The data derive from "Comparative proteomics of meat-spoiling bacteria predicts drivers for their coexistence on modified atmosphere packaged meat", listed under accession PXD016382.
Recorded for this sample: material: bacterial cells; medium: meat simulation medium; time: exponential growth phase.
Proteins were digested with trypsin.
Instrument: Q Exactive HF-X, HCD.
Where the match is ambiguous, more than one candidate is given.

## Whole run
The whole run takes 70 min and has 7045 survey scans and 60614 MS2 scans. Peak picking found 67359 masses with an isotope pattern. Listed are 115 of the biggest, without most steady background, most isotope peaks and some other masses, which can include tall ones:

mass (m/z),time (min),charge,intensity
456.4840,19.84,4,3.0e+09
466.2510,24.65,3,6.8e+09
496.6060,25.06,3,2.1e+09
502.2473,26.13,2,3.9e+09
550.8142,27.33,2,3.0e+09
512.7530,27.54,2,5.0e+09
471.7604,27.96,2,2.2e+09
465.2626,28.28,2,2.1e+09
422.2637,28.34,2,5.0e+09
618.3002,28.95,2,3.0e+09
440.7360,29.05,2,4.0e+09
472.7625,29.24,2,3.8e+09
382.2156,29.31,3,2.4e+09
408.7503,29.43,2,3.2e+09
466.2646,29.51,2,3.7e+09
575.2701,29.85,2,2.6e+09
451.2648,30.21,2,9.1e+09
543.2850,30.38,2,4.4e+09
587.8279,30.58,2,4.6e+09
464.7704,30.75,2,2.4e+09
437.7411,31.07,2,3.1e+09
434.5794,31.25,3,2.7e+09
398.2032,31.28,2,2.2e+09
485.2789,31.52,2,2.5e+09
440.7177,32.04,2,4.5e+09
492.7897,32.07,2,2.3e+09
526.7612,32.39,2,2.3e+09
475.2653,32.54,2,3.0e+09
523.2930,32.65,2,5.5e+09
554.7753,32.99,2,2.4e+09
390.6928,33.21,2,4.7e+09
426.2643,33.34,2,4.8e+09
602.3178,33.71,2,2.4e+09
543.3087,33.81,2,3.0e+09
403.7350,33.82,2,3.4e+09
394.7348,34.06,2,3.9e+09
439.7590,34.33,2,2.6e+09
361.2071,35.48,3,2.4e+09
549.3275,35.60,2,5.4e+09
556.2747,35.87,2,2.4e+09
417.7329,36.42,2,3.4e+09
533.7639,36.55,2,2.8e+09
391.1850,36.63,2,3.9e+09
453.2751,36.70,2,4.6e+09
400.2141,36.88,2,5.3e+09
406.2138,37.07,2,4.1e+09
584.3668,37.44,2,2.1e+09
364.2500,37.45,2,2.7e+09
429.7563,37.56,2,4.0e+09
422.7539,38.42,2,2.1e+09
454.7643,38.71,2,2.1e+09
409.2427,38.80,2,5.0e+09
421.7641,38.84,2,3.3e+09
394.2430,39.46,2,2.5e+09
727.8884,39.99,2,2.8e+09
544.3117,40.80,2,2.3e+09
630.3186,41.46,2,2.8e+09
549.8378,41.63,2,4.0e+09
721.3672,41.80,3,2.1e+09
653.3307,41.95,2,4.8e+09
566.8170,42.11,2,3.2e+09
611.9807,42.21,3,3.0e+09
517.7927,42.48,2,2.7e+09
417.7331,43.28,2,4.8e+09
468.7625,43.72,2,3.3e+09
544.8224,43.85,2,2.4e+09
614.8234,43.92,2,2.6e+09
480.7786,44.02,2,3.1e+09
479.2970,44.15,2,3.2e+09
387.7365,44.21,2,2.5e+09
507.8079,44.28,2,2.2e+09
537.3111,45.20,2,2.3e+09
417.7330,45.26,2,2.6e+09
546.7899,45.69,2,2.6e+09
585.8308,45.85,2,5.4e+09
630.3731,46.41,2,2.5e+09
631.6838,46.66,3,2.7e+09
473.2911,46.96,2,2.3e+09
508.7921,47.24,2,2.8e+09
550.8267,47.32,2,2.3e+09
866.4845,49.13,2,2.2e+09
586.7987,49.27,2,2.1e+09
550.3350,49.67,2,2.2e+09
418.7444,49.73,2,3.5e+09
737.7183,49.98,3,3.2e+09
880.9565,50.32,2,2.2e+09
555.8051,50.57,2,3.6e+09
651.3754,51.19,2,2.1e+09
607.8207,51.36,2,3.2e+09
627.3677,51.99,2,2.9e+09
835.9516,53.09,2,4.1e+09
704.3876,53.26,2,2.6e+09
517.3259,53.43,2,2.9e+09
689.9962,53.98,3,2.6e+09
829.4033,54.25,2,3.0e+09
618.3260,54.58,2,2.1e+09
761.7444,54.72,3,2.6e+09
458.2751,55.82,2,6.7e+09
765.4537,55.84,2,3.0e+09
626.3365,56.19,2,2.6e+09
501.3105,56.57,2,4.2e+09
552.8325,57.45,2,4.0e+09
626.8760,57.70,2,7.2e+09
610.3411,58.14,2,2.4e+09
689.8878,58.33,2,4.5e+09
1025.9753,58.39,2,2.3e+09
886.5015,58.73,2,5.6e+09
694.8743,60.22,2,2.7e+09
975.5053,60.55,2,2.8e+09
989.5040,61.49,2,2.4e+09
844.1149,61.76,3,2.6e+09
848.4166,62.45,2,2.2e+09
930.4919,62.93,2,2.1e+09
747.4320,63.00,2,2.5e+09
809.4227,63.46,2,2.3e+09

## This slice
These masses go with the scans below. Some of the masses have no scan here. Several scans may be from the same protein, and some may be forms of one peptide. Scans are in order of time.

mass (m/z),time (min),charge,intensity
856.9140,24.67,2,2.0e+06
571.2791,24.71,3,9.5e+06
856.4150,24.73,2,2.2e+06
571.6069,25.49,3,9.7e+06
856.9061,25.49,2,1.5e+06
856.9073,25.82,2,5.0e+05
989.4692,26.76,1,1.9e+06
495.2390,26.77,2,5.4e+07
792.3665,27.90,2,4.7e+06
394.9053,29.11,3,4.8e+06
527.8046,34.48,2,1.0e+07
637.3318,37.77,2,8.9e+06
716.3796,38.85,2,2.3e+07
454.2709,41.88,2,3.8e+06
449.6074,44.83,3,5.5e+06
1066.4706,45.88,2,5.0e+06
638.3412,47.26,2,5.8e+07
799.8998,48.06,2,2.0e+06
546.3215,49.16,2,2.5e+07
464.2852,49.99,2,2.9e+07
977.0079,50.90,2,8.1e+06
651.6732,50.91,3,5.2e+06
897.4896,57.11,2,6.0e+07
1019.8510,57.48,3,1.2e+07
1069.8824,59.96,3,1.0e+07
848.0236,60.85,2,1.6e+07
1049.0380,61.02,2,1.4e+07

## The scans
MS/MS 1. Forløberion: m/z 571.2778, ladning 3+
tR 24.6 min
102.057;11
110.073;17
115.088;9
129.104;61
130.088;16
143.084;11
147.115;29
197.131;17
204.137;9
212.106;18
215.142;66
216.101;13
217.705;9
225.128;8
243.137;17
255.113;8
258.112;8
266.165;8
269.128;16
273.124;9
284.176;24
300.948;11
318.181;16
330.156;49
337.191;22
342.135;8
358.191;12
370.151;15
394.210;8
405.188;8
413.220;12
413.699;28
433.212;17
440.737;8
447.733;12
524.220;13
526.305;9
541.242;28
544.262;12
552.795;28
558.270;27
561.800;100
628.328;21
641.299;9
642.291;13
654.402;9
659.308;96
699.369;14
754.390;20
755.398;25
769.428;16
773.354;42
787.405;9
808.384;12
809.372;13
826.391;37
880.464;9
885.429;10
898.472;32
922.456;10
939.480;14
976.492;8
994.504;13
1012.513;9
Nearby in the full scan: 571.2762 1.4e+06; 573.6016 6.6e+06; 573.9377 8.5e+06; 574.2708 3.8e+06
Top hit: KSNNNPNGLNPEDNGK, probability 0.99
From: CamS family sex pheromone protein (KIJ12_03280, A0A9Q3XSS9)
Peaks accounted for: y1 147.115, y2 204.137, y3 318.181, y4 433.212, y6 659.308, y6^2+ 330.156, y7 773.354, b5 558.270, b8 826.391, b8^2+ 413.699, b9 939.480, y1-H2O 129.104, y1-NH3 130.088, y6-H2O 641.299, b5-NH3 541.242, b8-H2O 808.384, b8-NH3^2+ 405.188, b9-NH3 922.456, int. PNG 269.128, int. PED 342.135, E immonium 102.057
Another precursor seems to contribute: EIEDKIEHK/2 at m/z 570.80, with b2 243.137, y2 284.176, y3 413.220, y4 526.305, y5 654.402, y6 769.428, y7 898.472

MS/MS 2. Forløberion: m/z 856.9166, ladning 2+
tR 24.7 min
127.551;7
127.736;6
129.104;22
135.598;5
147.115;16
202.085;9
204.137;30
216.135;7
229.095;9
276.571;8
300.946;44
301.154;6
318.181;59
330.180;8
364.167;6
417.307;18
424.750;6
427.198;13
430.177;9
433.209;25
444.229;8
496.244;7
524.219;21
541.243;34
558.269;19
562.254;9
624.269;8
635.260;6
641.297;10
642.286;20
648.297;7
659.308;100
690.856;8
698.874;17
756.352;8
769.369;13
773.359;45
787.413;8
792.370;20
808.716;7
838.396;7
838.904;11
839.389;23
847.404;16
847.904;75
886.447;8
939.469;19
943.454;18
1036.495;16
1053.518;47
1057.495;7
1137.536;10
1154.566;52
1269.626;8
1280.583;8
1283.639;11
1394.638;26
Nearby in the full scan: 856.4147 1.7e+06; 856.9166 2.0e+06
Top hit: KSNNNPNGLNPEDNGK picked at isotope +1, probability 0.99
From: CamS family sex pheromone protein (KIJ12_03280, A0A9Q3XSS9)
Peaks accounted for: y1 147.115, y2 204.137, y3 318.181, y4 433.209, y5 562.254, y6 659.308, y7 773.359, y8 886.447, y9 943.454, y10 1057.495, y11 1154.566, y15^2+ 792.370, b2 216.135, b3 330.180, b4 444.229, b5 558.269, b7 769.369, b9 939.469, b10 1053.518, b13 1394.638, y1-H2O 129.104, y3-NH3 301.154, y6-H2O 641.297, y6-NH3 642.286, y11-NH3 1137.536, b4-NH3 427.198, b5-NH3 541.243, b10-NH3 1036.495, precursor-H2O^2+ 847.404, precursor-NH3^2+ 847.904, int. SN 202.085, int. NN 229.095

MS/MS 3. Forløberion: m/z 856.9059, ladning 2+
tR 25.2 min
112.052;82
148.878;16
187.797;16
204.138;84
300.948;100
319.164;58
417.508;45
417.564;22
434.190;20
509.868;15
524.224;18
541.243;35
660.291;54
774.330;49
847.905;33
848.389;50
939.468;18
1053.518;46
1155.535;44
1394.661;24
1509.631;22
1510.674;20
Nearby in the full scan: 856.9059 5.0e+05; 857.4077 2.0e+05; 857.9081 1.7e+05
Compared with scan 1, this peptide measures about 0.99 Da heavier. The peaks in common include that scan's b9 and y2. Shifted by that mass: that scan's y3 to 319.164, y4 to 434.190, y6 to 660.291, y7 to 774.330.
Top hit: KSNNNPNGLNPEDN[+0.9840]GK, probability 0.90
From: CamS family sex pheromone protein (KIJ12_03280, A0A9Q3XSS9)
Peaks accounted for: y2 204.138, y3 319.164, y4 434.190, y6 660.291, y7 774.330, y11 1155.535, b9 939.468, b10 1053.518, b13 1394.661, b5-NH3 541.243, precursor-H2O^2+ 847.905, precursor-NH3^2+ 848.389

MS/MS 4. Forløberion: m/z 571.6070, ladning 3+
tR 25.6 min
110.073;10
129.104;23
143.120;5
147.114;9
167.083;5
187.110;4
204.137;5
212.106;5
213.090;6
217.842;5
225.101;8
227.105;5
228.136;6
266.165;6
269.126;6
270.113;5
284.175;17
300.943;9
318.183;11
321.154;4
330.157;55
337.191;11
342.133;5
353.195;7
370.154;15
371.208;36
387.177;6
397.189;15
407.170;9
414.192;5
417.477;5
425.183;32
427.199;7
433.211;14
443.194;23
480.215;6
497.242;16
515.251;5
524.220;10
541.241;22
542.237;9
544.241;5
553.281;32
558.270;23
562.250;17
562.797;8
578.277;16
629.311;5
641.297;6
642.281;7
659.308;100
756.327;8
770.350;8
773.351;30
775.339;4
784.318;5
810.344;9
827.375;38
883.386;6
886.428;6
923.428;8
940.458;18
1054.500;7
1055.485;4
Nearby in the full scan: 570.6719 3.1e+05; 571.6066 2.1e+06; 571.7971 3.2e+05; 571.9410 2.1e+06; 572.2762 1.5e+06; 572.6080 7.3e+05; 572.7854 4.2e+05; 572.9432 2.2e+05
Compared with scan 1, this peptide measures about 0.99 Da heavier. The peaks in common include scan 1's b5, y1, y2, y3, y4, y6, y6^2+ and y7. Moved by the same mass, divided by the ion's charge: that scan's b8 to 827.375, b8^2+ to 414.192, b9 to 940.458.
Top hit: KSNNNPN[+0.9840]GLNPEDNGK, probability 0.95
From: CamS family sex pheromone protein (KIJ12_03280, A0A9Q3XSS9)
Peaks accounted for: y1 147.114, y2 204.137, y3 318.183, y4 433.211, y5 562.250, y6 659.308, y6^2+ 330.157, y7 773.351, y7^2+ 387.177, y8 886.428, y11^2+ 578.277, b5 558.270, b7 770.350, b8 827.375, b8^2+ 414.192, b9 940.458, b10 1054.500, y1-H2O 129.104, y2-NH3 187.110, y5-H2O 544.241, y6-H2O 641.297, y6-NH3 642.281, y6-H2O^2+ 321.154, y7-NH3 756.327, b4-NH3 427.199, b5-NH3 541.241, b8-NH3 810.344, b9-NH3 923.428, b15-NH3^2+ 775.339, int. NP 212.106, int. PN[+0.9840] 213.090, int. PE 227.105, int. LN 228.136, int. PN[+0.9840]G 270.113, int. PED 342.133, int. PN[+0.9840]GLN 497.242

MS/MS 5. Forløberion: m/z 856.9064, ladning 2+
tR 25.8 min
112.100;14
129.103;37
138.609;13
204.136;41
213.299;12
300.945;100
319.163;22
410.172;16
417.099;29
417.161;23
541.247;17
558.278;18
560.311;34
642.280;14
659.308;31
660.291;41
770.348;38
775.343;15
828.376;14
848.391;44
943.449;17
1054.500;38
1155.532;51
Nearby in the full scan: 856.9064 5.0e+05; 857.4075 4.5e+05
Top hit: KSNNNPNGLNPEDN[+0.9840]GK, probability 0.45; alternatively KSNNNPN[+0.9840]GLNPEDNGK, probability 0.40
Same sequence; the site is what is uncertain.
From: CamS family sex pheromone protein (KIJ12_03280, A0A9Q3XSS9)
Peaks accounted for (first sequence): y2 204.136, y3 319.163, y6 660.291, y11 1155.532, y1-H2O 129.103, y4-NH3 417.161, y6-H2O 642.280, b5-NH3 541.247, b15-NH3^2+ 775.343, precursor-NH3^2+ 848.391

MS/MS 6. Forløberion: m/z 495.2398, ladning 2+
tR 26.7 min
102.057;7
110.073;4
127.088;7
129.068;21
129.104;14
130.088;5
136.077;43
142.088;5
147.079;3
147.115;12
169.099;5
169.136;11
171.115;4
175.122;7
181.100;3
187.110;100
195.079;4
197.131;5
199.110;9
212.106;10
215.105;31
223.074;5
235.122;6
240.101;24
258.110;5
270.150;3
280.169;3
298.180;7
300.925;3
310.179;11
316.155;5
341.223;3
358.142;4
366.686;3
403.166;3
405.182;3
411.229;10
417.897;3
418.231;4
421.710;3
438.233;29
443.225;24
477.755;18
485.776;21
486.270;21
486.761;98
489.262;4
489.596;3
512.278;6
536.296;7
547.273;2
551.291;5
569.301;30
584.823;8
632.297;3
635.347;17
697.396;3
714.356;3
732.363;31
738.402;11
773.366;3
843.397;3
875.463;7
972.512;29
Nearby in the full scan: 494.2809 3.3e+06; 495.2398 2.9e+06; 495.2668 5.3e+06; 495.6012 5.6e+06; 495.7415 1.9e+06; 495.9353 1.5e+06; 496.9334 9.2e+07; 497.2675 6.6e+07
Top hit: EQYGTTYK, probability 0.99
From: CamS family sex pheromone protein (KIJ12_03280, A0A9Q3XSS9)
Peaks accounted for: y1 147.115, y2 310.179, y3 411.229, y4 512.278, y5 569.301, y6 732.363, y6^2+ 366.686, b2 258.110, y1-H2O 129.104, y1-NH3 130.088, y5-H2O 551.291, y6-H2O 714.356, y7-NH3 843.397, y7-H2O^2+ 421.710, b2-H2O 240.101, b3-H2O 403.166, a1 102.057, Y immonium 136.077

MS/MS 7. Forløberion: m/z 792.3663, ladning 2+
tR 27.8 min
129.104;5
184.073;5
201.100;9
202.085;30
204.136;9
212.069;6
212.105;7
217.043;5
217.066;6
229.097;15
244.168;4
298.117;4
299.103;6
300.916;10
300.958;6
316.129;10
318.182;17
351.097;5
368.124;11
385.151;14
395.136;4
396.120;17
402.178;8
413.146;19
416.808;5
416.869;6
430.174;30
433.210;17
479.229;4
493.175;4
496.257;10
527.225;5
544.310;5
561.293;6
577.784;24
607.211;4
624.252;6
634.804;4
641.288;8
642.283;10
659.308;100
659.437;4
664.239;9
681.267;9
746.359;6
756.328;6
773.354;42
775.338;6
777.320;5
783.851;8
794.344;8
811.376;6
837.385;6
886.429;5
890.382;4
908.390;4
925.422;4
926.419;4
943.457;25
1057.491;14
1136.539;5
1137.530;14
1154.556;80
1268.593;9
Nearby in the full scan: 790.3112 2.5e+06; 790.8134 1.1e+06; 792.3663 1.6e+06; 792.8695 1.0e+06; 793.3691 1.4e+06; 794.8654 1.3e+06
Against scan 1, the neutral mass is about 128.09 Da lighter. Recurring here: that scan's y2, y3, y4, y6 and y7. Shifted by that mass: that scan's b5 to 430.174 (b4 here), b9 to 811.376 (b8 here).
Top hit: SNNNPNGLNPEDNGK, probability 0.99
From: CamS family sex pheromone protein (KIJ12_03280, A0A9Q3XSS9)
Peaks accounted for: y2 204.136, y3 318.182, y4 433.210, y6 659.308, y7 773.354, y8 886.429, y9 943.457, y10 1057.491, y11 1154.556, y11^2+ 577.784, y12 1268.593, y12^2+ 634.804, b2 202.085, b3 316.129, b4 430.174, b5 527.225, b8 811.376, b9 925.422, y1-H2O 129.104, y6-H2O 641.288, y6-NH3 642.283, y7-NH3 756.328, y9-NH3 926.419, y11-H2O 1136.539, y11-NH3 1137.530, b2-H2O 184.073, b3-H2O 298.117, b3-NH3 299.103, b4-NH3 413.146, b6-NH3 624.252, b7-NH3 681.267, b8-NH3 794.344, b9-NH3 908.390, a4 402.178, precursor-NH3^2+ 783.851, int. NN-CO 201.100, int. NP 212.105, int. NN 229.097, int. PNGLN 496.257

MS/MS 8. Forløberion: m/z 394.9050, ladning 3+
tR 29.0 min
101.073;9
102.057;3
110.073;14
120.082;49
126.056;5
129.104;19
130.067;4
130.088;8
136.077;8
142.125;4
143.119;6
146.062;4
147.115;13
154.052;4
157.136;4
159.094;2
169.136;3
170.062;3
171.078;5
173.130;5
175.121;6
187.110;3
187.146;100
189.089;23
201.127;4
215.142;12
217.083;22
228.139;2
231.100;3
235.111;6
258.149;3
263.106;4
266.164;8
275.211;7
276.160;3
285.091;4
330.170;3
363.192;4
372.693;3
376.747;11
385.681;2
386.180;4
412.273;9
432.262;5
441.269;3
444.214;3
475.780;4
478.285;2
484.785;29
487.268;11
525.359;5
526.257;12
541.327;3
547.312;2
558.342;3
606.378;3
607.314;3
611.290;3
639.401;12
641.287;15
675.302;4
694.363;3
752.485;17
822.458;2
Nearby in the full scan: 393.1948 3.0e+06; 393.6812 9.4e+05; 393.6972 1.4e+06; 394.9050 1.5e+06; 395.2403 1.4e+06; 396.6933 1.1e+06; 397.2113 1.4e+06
Top hit: TISELNIHKK, probability 0.99
From: Trk system potassium uptake protein TrkA (C122C_1055, A0A9Q3XVC0)
Peaks accounted for: y1 147.115, y2 275.211, y3 412.273, y4 525.359, y5 639.401, y6 752.485, y6^2+ 376.747, y7^2+ 441.269, y8^2+ 484.785, y9^2+ 541.327, b2 215.142, y1-H2O 129.104, y1-NH3 130.088, y7-H2O^2+ 432.262, y8-H2O^2+ 475.780, a2 187.146, int. IS-CO 173.130, int. SE-CO 189.089, int. IS 201.127, int. SE 217.083, int. LN 228.139, int. HK 266.164, int. ISE 330.170, int. SELN 444.214, int. LNIH 478.285, E immonium 102.057, H immonium 110.073

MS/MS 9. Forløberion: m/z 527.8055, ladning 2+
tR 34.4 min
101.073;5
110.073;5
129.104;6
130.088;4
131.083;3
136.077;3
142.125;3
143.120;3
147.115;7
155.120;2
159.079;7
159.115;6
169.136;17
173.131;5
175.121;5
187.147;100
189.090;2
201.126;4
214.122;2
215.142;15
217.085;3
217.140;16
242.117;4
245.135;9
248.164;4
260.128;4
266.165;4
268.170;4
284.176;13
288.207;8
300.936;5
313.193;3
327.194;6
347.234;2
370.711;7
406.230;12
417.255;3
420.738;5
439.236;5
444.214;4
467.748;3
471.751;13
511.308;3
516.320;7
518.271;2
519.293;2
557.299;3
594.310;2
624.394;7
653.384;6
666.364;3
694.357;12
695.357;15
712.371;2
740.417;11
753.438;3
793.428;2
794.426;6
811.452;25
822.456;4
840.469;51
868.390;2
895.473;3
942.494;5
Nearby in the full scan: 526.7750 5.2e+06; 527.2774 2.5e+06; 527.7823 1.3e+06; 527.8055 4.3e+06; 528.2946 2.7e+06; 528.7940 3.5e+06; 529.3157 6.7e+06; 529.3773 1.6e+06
Compared with scan 8, the neutral mass is about 128.10 Da lighter. Shared peaks include scan 8's b2 and y1. Shifted by that mass, divided by the ion's charge: that scan's y3 to 284.176 (y2 here), y5 to 511.308 (y4 here), y6 to 624.394 (y5 here), y8^2+ to 420.738 (y7^2+ here).
Top hit: TISELNIHK, probability 0.99
From: Trk system potassium uptake protein TrkA (C122C_1055, A0A9Q3XVC0)
Peaks accounted for: y1 147.115, y2 284.176, y4 511.308, y5 624.394, y6 753.438, y7 840.469, y7^2+ 420.738, b2 215.142, y1-H2O 129.104, y1-NH3 130.088, y2-H2O 266.165, y7-H2O 822.456, a2 187.147, precursor-NH3^2+ 519.293, int. IS-CO 173.131, int. SE-CO 189.090, int. IS 201.126, int. SE 217.085, int. SELN 444.214, H immonium 110.073
Another precursor seems to contribute: TGTVTMDVTK/2 at m/z 526.78, with b2 159.079, y2 248.164, b3 260.128, y3 347.234, y6 694.357, y7 793.428

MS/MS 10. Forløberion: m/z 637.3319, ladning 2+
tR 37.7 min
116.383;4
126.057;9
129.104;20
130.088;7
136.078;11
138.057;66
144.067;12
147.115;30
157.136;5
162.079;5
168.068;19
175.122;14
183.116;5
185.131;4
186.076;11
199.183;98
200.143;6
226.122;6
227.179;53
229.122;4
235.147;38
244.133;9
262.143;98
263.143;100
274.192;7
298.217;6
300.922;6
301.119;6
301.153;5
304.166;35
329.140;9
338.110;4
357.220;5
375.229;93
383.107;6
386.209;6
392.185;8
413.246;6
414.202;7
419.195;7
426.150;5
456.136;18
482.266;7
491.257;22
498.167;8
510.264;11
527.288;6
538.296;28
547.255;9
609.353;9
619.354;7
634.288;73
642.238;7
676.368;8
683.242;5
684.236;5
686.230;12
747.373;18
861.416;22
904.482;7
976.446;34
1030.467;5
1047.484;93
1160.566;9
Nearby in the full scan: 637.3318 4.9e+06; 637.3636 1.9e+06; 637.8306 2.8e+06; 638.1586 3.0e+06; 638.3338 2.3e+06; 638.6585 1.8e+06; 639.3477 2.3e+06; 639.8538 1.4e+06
Top hit: LLADNISQDER, probability 0.99
From: Bacteriocin immunity protein (KIJ12_03930, A0A9Q3XV80)
Peaks accounted for: y1 175.122, y2 304.166, y3 419.195, y4 547.255, y5 634.288, y6 747.373, y7 861.416, y8 976.446, y9 1047.484, y10 1160.566, b2 227.179, b3 298.217, b4 413.246, b5 527.288, y9-NH3 1030.467, b5-NH3 510.264, a2 199.183, int. ADN 301.119, int. LADN 414.202

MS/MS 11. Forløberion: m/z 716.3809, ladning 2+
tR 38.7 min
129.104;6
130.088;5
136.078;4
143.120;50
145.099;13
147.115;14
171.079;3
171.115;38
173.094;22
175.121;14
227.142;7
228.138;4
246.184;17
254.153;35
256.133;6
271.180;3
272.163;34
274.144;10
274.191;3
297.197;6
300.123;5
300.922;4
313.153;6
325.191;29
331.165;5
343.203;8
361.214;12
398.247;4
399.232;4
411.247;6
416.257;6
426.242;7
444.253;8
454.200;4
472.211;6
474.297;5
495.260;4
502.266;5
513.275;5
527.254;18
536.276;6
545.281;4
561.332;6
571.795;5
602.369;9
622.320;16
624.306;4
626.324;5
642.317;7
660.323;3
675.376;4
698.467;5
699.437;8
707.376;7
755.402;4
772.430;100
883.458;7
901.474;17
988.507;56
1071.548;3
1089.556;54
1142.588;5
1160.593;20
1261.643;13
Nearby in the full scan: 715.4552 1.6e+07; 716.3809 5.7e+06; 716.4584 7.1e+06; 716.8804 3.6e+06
Top hit: GITATSEPNSLDVK, probability 0.99
From: CamS family sex pheromone protein (KIJ12_03280, A0A9Q3XSS9)
Peaks accounted for: y1 147.115, y2 246.184, y3 361.214, y4 474.297, y5 561.332, y6 675.376, y7 772.430, y8 901.474, y9 988.507, y10 1089.556, y10^2+ 545.281, y11 1160.593, y12 1261.643, b2 171.115, b3 272.163, b4 343.203, b5 444.253, b7 660.323, b11 1071.548, y1-H2O 129.104, y1-NH3 130.088, y7-NH3 755.402, y8-H2O 883.458, y10-H2O^2+ 536.276, y11-H2O 1142.588, y11-H2O^2+ 571.795, y12-H2O^2+ 622.320, b3-H2O 254.153, b4-H2O 325.191, b5-H2O 426.242, b6-H2O 513.275, b7-H2O 642.317, a2 143.120, a5 416.257, precursor-H2O^2+ 707.376, int. TA-CO 145.099, int. TA 173.094, int. TAT-H2O 256.133, int. TAT 274.144, int. PNSLD 527.254, int. PNSLDV 626.324

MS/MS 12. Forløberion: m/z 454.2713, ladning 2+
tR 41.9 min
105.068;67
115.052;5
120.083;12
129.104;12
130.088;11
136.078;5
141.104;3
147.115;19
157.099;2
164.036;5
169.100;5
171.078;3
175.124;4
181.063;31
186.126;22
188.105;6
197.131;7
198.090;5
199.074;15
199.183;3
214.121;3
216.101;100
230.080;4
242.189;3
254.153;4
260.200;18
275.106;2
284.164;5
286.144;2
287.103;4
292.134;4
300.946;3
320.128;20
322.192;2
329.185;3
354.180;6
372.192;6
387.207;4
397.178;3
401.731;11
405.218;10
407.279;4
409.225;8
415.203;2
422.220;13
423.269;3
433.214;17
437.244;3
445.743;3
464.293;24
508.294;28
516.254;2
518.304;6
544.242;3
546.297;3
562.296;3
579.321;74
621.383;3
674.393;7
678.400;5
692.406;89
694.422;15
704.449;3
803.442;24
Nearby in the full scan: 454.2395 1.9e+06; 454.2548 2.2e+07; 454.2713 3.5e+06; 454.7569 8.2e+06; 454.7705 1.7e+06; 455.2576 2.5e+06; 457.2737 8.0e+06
Top hit: NVGTLYLK, probability 0.90
From: Bacteriocin immunity protein (KIJ12_03930, A0A9Q3XV80)
Peaks accounted for: y1 147.115, y2 260.200, y3 423.269, y6 694.422, b2 214.121, b4 372.192, y1-H2O 129.104, y1-NH3 130.088, y2-H2O 242.189, b4-H2O 354.180, a2 186.126, Y immonium 136.078
Another precursor seems to contribute: GGDGIVSFR/2 at m/z 454.24, with b2 115.052, b3 230.080, b4 287.103, y2 322.192, y3 409.225, y4 508.294, y5 621.383, y6 678.400

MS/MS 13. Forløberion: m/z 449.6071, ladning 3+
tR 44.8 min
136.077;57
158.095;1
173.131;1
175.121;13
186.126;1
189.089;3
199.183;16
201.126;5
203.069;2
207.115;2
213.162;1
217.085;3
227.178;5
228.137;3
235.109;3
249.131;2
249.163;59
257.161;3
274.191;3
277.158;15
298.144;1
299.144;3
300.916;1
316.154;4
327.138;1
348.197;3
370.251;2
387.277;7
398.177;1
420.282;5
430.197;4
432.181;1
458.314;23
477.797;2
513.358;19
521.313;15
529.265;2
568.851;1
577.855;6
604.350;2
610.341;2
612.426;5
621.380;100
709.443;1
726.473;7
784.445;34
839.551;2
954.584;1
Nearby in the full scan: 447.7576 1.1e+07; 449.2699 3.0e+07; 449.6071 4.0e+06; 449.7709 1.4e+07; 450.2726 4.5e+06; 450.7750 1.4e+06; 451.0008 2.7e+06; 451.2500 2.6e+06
Top hit: no reliable match

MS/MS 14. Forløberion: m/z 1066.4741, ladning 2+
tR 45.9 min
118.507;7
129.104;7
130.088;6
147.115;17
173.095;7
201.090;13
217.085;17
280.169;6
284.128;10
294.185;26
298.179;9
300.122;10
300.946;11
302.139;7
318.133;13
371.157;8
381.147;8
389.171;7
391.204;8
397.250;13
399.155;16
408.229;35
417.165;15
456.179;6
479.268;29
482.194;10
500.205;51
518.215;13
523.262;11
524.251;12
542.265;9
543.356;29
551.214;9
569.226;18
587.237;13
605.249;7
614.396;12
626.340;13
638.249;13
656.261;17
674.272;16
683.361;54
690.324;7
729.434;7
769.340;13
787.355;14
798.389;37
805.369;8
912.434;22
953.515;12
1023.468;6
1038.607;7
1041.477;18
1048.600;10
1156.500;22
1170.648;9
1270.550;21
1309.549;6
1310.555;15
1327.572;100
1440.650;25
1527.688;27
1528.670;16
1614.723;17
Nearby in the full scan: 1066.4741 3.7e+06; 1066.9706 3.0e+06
Top hit: EATDTSSLGNDENN[+0.9840]GFANFK, probability 0.98
From: CamS family sex pheromone protein (KIJ12_03280, A0A9Q3XSS9)
Peaks accounted for: y1 147.115, y2 294.185, y3 408.229, y4 479.268, y5 626.340, y6 683.361, y7 798.389, y8 912.434, y9 1041.477, y10 1156.500, y11 1270.550, y12 1327.572, y13 1440.650, y14 1527.688, y15 1614.723, b2 201.090, b3 302.139, b4 417.165, b5 518.215, b6 605.249, b8 805.369, y1-H2O 129.104, y1-NH3 130.088, y3-NH3 391.204, y9-H2O 1023.468, y12-NH3 1310.555, b3-H2O 284.128, b4-H2O 399.155, b5-H2O 500.205, b6-H2O 587.237, b7-H2O 674.272, b8-H2O 787.355, a2 173.095, a4 389.171, int. TD 217.085, int. TDT-H2O 300.122, int. TDT 318.133

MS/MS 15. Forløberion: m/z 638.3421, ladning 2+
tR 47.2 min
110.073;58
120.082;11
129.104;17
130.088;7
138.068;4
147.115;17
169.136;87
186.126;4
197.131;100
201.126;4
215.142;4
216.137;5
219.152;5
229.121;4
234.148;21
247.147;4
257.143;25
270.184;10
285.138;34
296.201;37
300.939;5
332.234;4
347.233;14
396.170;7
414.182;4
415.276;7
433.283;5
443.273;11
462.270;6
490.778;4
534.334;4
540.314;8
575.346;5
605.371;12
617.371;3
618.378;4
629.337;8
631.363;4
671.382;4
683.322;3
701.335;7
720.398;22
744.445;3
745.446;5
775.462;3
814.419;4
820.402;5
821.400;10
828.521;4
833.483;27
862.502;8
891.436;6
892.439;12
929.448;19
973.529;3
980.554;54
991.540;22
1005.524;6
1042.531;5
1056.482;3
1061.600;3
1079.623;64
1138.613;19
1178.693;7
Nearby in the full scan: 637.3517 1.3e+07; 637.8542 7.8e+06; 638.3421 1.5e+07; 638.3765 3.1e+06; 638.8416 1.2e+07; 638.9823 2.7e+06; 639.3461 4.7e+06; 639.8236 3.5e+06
Top hit: HFESSLLDLSK, probability 0.99
From: CamS family sex pheromone protein (KIJ12_03280, A0A9Q3XSS9)
Peaks accounted for: y1 147.115, y2 234.148, y3 347.233, y5 575.346, y7 775.462, y8 862.502, y9 991.540, y10 1138.613, b2 285.138, b3 414.182, b6 701.335, b7 814.419, b8 929.448, b9 1042.531, y1-H2O 129.104, y1-NH3 130.088, y2-H2O 216.137, y9-H2O 973.529, b3-H2O 396.170, b6-H2O 683.322, a2 257.143, precursor-H2O^2+ 629.337, H immonium 110.073, F immonium 120.082

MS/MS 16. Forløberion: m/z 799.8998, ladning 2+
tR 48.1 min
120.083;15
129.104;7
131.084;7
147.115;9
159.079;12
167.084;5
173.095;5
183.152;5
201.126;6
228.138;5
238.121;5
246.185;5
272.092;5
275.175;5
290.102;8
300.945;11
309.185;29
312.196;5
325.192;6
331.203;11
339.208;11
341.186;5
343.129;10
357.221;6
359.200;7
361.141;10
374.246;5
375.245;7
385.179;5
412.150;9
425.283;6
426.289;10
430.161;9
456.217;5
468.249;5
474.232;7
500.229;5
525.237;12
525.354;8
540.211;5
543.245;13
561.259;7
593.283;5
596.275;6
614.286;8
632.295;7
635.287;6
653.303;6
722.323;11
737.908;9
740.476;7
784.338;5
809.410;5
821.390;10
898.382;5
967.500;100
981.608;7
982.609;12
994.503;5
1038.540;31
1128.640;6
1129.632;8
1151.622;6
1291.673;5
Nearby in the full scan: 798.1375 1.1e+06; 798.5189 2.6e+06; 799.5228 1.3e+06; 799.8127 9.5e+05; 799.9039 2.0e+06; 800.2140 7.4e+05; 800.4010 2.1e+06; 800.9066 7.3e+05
Top hit: SASDSLAPGGFYAEVK, probability 0.90
From: CamS family sex pheromone protein (KIJ12_03280, A0A9Q3XSS9)
Peaks accounted for: y1 147.115, y2 246.185, y9 967.500, y10 1038.540, y11 1151.622, b2 159.079, b4 361.141, b6 561.259, b7 632.295, y1-H2O 129.104, y3-H2O 357.221, b4-H2O 343.129, b5-H2O 430.161, b6-H2O 543.245, b7-H2O 614.286, a2 131.084, int. SL 201.126, int. SDS-H2O 272.092, int. SDS 290.102, int. LAPG 339.208, int. PGGFYA 593.283, F immonium 120.083

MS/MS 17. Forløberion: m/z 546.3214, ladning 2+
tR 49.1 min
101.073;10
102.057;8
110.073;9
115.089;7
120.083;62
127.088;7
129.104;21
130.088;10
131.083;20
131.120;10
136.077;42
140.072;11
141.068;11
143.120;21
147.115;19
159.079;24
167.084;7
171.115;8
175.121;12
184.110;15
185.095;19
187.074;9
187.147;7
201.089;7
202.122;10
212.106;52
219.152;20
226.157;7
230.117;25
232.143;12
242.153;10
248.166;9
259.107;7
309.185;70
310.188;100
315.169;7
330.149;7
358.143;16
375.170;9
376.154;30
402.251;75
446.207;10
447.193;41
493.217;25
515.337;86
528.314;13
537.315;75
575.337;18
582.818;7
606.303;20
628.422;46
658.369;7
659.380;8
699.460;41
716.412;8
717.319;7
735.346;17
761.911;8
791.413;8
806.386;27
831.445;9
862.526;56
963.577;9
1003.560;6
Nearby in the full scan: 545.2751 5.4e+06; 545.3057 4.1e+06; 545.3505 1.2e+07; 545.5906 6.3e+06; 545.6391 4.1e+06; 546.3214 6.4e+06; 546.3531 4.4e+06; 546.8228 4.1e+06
Top hit: QTYAIIGLGR, probability 0.99
From: Trk system potassium uptake protein TrkA (C122C_1055, A0A9Q3XVC0)
Peaks accounted for: y1 175.121, y2 232.143, y4 402.251, y5 515.337, y6 628.422, y7 699.460, y8 862.526, y9 963.577, b2 230.117, b2-H2O 212.106, b3-H2O 375.170, b3-NH3 376.154, b4-H2O 446.207, b4-NH3 447.193, a1 101.073, a2 202.122, precursor-H2O^2+ 537.315, int. IG-CO 143.120, int. IG 171.115, Y immonium 136.077

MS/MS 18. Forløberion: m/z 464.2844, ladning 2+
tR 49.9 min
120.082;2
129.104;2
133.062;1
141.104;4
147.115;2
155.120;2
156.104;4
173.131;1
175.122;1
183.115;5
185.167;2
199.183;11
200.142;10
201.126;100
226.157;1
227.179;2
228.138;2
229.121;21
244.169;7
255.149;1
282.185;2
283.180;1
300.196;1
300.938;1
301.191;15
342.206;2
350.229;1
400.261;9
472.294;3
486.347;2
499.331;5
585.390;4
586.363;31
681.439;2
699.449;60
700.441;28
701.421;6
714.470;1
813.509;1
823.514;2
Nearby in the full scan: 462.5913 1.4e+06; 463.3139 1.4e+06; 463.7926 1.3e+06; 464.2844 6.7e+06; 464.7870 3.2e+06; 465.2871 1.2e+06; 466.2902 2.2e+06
Top hit: DILSVVGPK, probability 0.99
From: Trk system potassium uptake protein TrkA (C122C_1055, A0A9Q3XVC0)
Peaks accounted for: y1 147.115, y2 244.169, y3 301.191, y4 400.261, y5 499.331, y6 586.363, y7 699.449, y7^2+ 350.229, b2 229.121, b3 342.206, y1-H2O 129.104, y2-H2O 226.157, y3-H2O 283.180, y7-H2O 681.439, a2 201.126, int. IL-CO 199.183, int. IL 227.179, int. LSV-H2O 282.185, int. LSV 300.196

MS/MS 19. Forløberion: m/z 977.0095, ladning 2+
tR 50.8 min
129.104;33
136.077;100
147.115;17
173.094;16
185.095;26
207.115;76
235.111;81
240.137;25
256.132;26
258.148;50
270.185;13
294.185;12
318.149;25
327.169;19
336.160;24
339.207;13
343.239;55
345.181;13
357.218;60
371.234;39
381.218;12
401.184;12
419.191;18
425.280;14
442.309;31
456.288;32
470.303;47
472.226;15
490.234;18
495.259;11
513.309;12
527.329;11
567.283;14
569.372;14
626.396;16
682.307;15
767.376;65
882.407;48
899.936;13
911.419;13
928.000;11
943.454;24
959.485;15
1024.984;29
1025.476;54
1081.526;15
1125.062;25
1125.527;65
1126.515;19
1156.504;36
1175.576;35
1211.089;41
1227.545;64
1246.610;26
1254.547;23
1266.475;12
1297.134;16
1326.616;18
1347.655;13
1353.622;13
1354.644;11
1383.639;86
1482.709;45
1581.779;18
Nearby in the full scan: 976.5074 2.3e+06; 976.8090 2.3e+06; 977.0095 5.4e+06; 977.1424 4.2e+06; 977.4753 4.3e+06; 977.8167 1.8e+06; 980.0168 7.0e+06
Top hit: LSGIVVGVAMNTQDEYQK picked at isotope +1, probability 0.99
From: CamS family sex pheromone protein (KIJ12_03280, A0A9Q3XSS9)
Peaks accounted for: y1 147.115, y4 567.283, y5 682.307, y7 911.419, y8 1025.476, y9 1156.504, y10 1227.545, y11 1326.616, y12 1383.639, y13 1482.709, y14 1581.779, b3 258.148, b4 371.234, b5 470.303, b6 569.372, b7 626.396, y1-H2O 129.104, b3-H2O 240.137, a4 343.239, a5 442.309, int. GIV 270.185, int. SGIV 357.218, Y immonium 136.077

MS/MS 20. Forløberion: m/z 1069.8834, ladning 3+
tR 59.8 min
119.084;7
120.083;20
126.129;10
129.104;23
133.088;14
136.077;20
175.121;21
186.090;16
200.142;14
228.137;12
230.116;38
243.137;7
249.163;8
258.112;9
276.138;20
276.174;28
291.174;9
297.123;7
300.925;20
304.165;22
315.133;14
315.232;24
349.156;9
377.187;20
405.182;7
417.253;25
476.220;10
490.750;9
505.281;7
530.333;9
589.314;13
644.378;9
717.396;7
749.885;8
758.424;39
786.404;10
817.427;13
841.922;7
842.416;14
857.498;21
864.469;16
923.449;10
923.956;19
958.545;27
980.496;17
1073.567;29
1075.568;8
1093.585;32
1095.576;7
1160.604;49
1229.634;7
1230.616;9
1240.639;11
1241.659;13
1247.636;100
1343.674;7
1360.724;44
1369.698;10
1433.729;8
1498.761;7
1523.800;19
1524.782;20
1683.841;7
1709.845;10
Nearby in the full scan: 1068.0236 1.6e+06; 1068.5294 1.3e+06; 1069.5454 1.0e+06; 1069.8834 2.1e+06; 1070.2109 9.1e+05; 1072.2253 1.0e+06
Top hit: TQFKPSQYIFQ[+0.9840]EGQYLSSDTVNNLLER picked at isotope +1, probability 0.55; alternatively TQFKPSQYIFQEGQYLSSDTVNNLLER picked at isotope +2, probability 0.35
Deamidation and a 13C precursor both add about 1 Da.
From: CamS family sex pheromone protein (KIJ12_03280, A0A9Q3XSS9)
Peaks accounted for (first sequence): y1 175.121, y2 304.165, y3 417.253, y4 530.333, y5 644.378, y6 758.424, y7 857.498, y8 958.545, y9 1073.567, y10 1160.604, y11 1247.636, y12 1360.724, y13 1523.800, b2 230.116, b3 377.187, b4 505.281, b7 817.427, b8 980.496, b8^2+ 490.750, b9 1093.585, b10 1240.639, b11 1369.698, b14 1683.841, b14^2+ 842.416, b15^2+ 923.956, y11-H2O 1229.634, y11-NH3 1230.616, b9-H2O 1075.568, int. GQ 186.090, int. NL-CO 200.142, int. NL 228.137, int. LE 243.137, int. QF 276.138, int. FK 276.174, int. EGQ-H2O 297.123, int. EGQ 315.133, int. GQY 349.156, int. PSQY 476.220, F immonium 120.083, Y immonium 136.077

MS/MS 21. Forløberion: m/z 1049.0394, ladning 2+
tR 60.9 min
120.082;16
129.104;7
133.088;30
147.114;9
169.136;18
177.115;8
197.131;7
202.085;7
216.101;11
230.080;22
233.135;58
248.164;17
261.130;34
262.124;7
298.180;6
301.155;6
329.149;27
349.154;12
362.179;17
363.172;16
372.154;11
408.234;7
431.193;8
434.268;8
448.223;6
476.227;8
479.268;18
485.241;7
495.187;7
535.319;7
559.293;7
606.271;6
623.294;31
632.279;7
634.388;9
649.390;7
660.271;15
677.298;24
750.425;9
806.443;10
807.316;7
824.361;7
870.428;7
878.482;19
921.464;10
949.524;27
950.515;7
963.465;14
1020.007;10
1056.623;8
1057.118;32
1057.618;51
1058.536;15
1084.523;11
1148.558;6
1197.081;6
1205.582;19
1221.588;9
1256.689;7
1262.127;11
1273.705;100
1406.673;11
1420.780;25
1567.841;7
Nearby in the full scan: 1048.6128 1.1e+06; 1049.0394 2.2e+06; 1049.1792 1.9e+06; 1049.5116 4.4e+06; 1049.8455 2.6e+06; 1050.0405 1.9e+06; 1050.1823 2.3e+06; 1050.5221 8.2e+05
Top hit: NDVSNFFPNIAGATAVANFK, probability 0.99
From: CamS family sex pheromone protein (KIJ12_03280, A0A9Q3XSS9)
Peaks accounted for: y1 147.114, y3 408.234, y4 479.268, y7 750.425, y9 878.482, y10 949.524, y13 1273.705, y14 1420.780, y15 1567.841, b2 230.080, b3 329.149, b6 677.298, b7 824.361, b10 1148.558, y1-H2O 129.104, y13-NH3 1256.689, b6-NH3 660.271, a2 202.085, a3 301.155, int. SNF 349.154, int. VSNF 448.223, F immonium 120.082

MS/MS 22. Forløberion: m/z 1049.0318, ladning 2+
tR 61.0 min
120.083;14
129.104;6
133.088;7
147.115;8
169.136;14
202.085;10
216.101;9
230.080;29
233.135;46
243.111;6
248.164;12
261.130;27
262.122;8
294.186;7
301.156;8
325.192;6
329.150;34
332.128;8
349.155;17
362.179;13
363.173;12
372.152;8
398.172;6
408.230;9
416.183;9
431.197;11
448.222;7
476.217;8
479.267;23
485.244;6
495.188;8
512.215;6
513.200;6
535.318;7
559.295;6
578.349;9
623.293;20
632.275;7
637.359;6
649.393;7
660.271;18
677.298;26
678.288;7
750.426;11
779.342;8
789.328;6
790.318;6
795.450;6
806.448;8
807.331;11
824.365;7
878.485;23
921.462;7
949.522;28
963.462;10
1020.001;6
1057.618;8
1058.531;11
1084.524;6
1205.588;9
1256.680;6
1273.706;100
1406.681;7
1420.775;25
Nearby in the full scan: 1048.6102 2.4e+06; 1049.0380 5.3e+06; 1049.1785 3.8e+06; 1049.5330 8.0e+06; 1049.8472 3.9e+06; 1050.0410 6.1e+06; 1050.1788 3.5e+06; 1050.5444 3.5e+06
The same precursor as scan 21 and at about the same time. The peaks in common include that scan's y1, y3, y4, y7, y9, y10, y13 and y14.
Top hit: NDVSNFFPNIAGATAVANFK, probability 0.90
From: CamS family sex pheromone protein (KIJ12_03280, A0A9Q3XSS9)
Peaks accounted for: y1 147.115, y2 294.186, y3 408.230, y4 479.267, y7 750.426, y9 878.485, y10 949.522, y13 1273.706, y13^2+ 637.359, y14 1420.775, b2 230.080, b3 329.150, b4 416.183, b6 677.298, b7 824.365, y1-H2O 129.104, y13-NH3 1256.680, b4-H2O 398.172, b5-H2O 512.215, b5-NH3 513.200, b6-NH3 660.271, a2 202.085, a3 301.156, int. NF 262.122, int. PNI 325.192, int. SNF 349.155, int. VSNF 448.222, F immonium 120.083

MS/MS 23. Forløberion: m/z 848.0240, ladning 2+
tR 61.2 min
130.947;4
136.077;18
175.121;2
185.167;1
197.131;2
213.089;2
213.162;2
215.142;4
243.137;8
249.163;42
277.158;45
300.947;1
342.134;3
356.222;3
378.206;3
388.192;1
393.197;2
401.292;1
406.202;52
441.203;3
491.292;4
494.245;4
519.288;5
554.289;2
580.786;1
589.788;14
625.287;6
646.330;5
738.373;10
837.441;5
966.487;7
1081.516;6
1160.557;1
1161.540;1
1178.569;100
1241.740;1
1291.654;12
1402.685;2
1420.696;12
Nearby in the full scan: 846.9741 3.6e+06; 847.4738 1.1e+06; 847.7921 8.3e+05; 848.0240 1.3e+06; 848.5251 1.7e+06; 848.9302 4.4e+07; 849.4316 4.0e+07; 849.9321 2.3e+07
Top hit: IVIQTANELQAILIR, probability 0.90
From: CamS family sex pheromone protein (KIJ12_03280, A0A9Q3XSS9)
Peaks accounted for: y1 175.121, y3 401.292, y11 1241.740, b2 213.162, a2 185.167

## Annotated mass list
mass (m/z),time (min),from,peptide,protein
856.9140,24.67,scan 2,KSNNNPNGLNPEDNGK picked at isotope +1,CamS family sex pheromone protein (A0A9Q3XSS9)
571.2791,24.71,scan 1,KSNNNPNGLNPEDNGK,CamS family sex pheromone protein (A0A9Q3XSS9)
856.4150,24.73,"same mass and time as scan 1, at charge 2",KSNNNPNGLNPEDNGK,CamS family sex pheromone protein (A0A9Q3XSS9)
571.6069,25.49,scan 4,KSNNNPN[+0.9840]GLNPEDNGK,CamS family sex pheromone protein (A0A9Q3XSS9)
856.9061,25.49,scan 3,KSNNNPNGLNPEDN[+0.9840]GK,CamS family sex pheromone protein (A0A9Q3XSS9)
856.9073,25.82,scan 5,KSNNNPNGLNPEDN[+0.9840]GK (site uncertain),CamS family sex pheromone protein (A0A9Q3XSS9)
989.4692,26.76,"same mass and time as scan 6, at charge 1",EQYGTTYK,CamS family sex pheromone protein (A0A9Q3XSS9)
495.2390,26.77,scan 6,EQYGTTYK,CamS family sex pheromone protein (A0A9Q3XSS9)
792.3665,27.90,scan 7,SNNNPNGLNPEDNGK,CamS family sex pheromone protein (A0A9Q3XSS9)
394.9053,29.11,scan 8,TISELNIHKK,Trk system potassium uptake protein TrkA (A0A9Q3XVC0)
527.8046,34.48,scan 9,TISELNIHK,Trk system potassium uptake protein TrkA (A0A9Q3XVC0)
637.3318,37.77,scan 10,LLADNISQDER,Bacteriocin immunity protein (A0A9Q3XV80)
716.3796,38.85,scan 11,GITATSEPNSLDVK,CamS family sex pheromone protein (A0A9Q3XSS9)
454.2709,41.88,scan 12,NVGTLYLK,Bacteriocin immunity protein (A0A9Q3XV80)
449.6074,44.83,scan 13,unassigned,-
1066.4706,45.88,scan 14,EATDTSSLGNDENN[+0.9840]GFANFK,CamS family sex pheromone protein (A0A9Q3XSS9)
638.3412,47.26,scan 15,HFESSLLDLSK,CamS family sex pheromone protein (A0A9Q3XSS9)
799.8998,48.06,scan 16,SASDSLAPGGFYAEVK,CamS family sex pheromone protein (A0A9Q3XSS9)
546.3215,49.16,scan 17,QTYAIIGLGR,Trk system potassium uptake protein TrkA (A0A9Q3XVC0)
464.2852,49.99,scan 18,DILSVVGPK,Trk system potassium uptake protein TrkA (A0A9Q3XVC0)
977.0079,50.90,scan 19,LSGIVVGVAMNTQDEYQK picked at isotope +1,CamS family sex pheromone protein (A0A9Q3XSS9)
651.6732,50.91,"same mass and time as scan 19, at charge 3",LSGIVVGVAMNTQDEYQK picked at isotope +1,CamS family sex pheromone protein (A0A9Q3XSS9)
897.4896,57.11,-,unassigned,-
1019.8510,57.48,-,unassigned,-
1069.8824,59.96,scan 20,TQFKPSQYIFQ[+0.9840]EGQYLSSDTVNNLLER picked at isotope +1 (uncertain),CamS family sex pheromone protein (A0A9Q3XSS9)
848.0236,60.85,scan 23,IVIQTANELQAILIR,CamS family sex pheromone protein (A0A9Q3XSS9)
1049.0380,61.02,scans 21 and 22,NDVSNFFPNIAGATAVANFK,CamS family sex pheromone protein (A0A9Q3XSS9)

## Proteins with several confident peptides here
- Scans 1, 2, 3, 4, 5, 6, 7, 11, 14, 15, 16, 19, 20, 21, 22 and 23: 11 peptides of CamS family sex pheromone protein (KIJ12_03280, A0A9Q3XSS9). These scans cover residues 69-136, 164-189, 232-247, 270-309 and 353-367 of its 380 residues.
- Scans 8, 9, 17 and 18: 4 peptides of Trk system potassium uptake protein TrkA (C122C_1055, A0A9Q3XVC0). These scans cover residues 3-12, 163-172 and 200-208 of its 220 residues.
- Scans 10 and 12: 2 peptides of Bacteriocin immunity protein (KIJ12_03930, A0A9Q3XV80). These scans cover residues 20-30 and 69-76 of its 99 residues.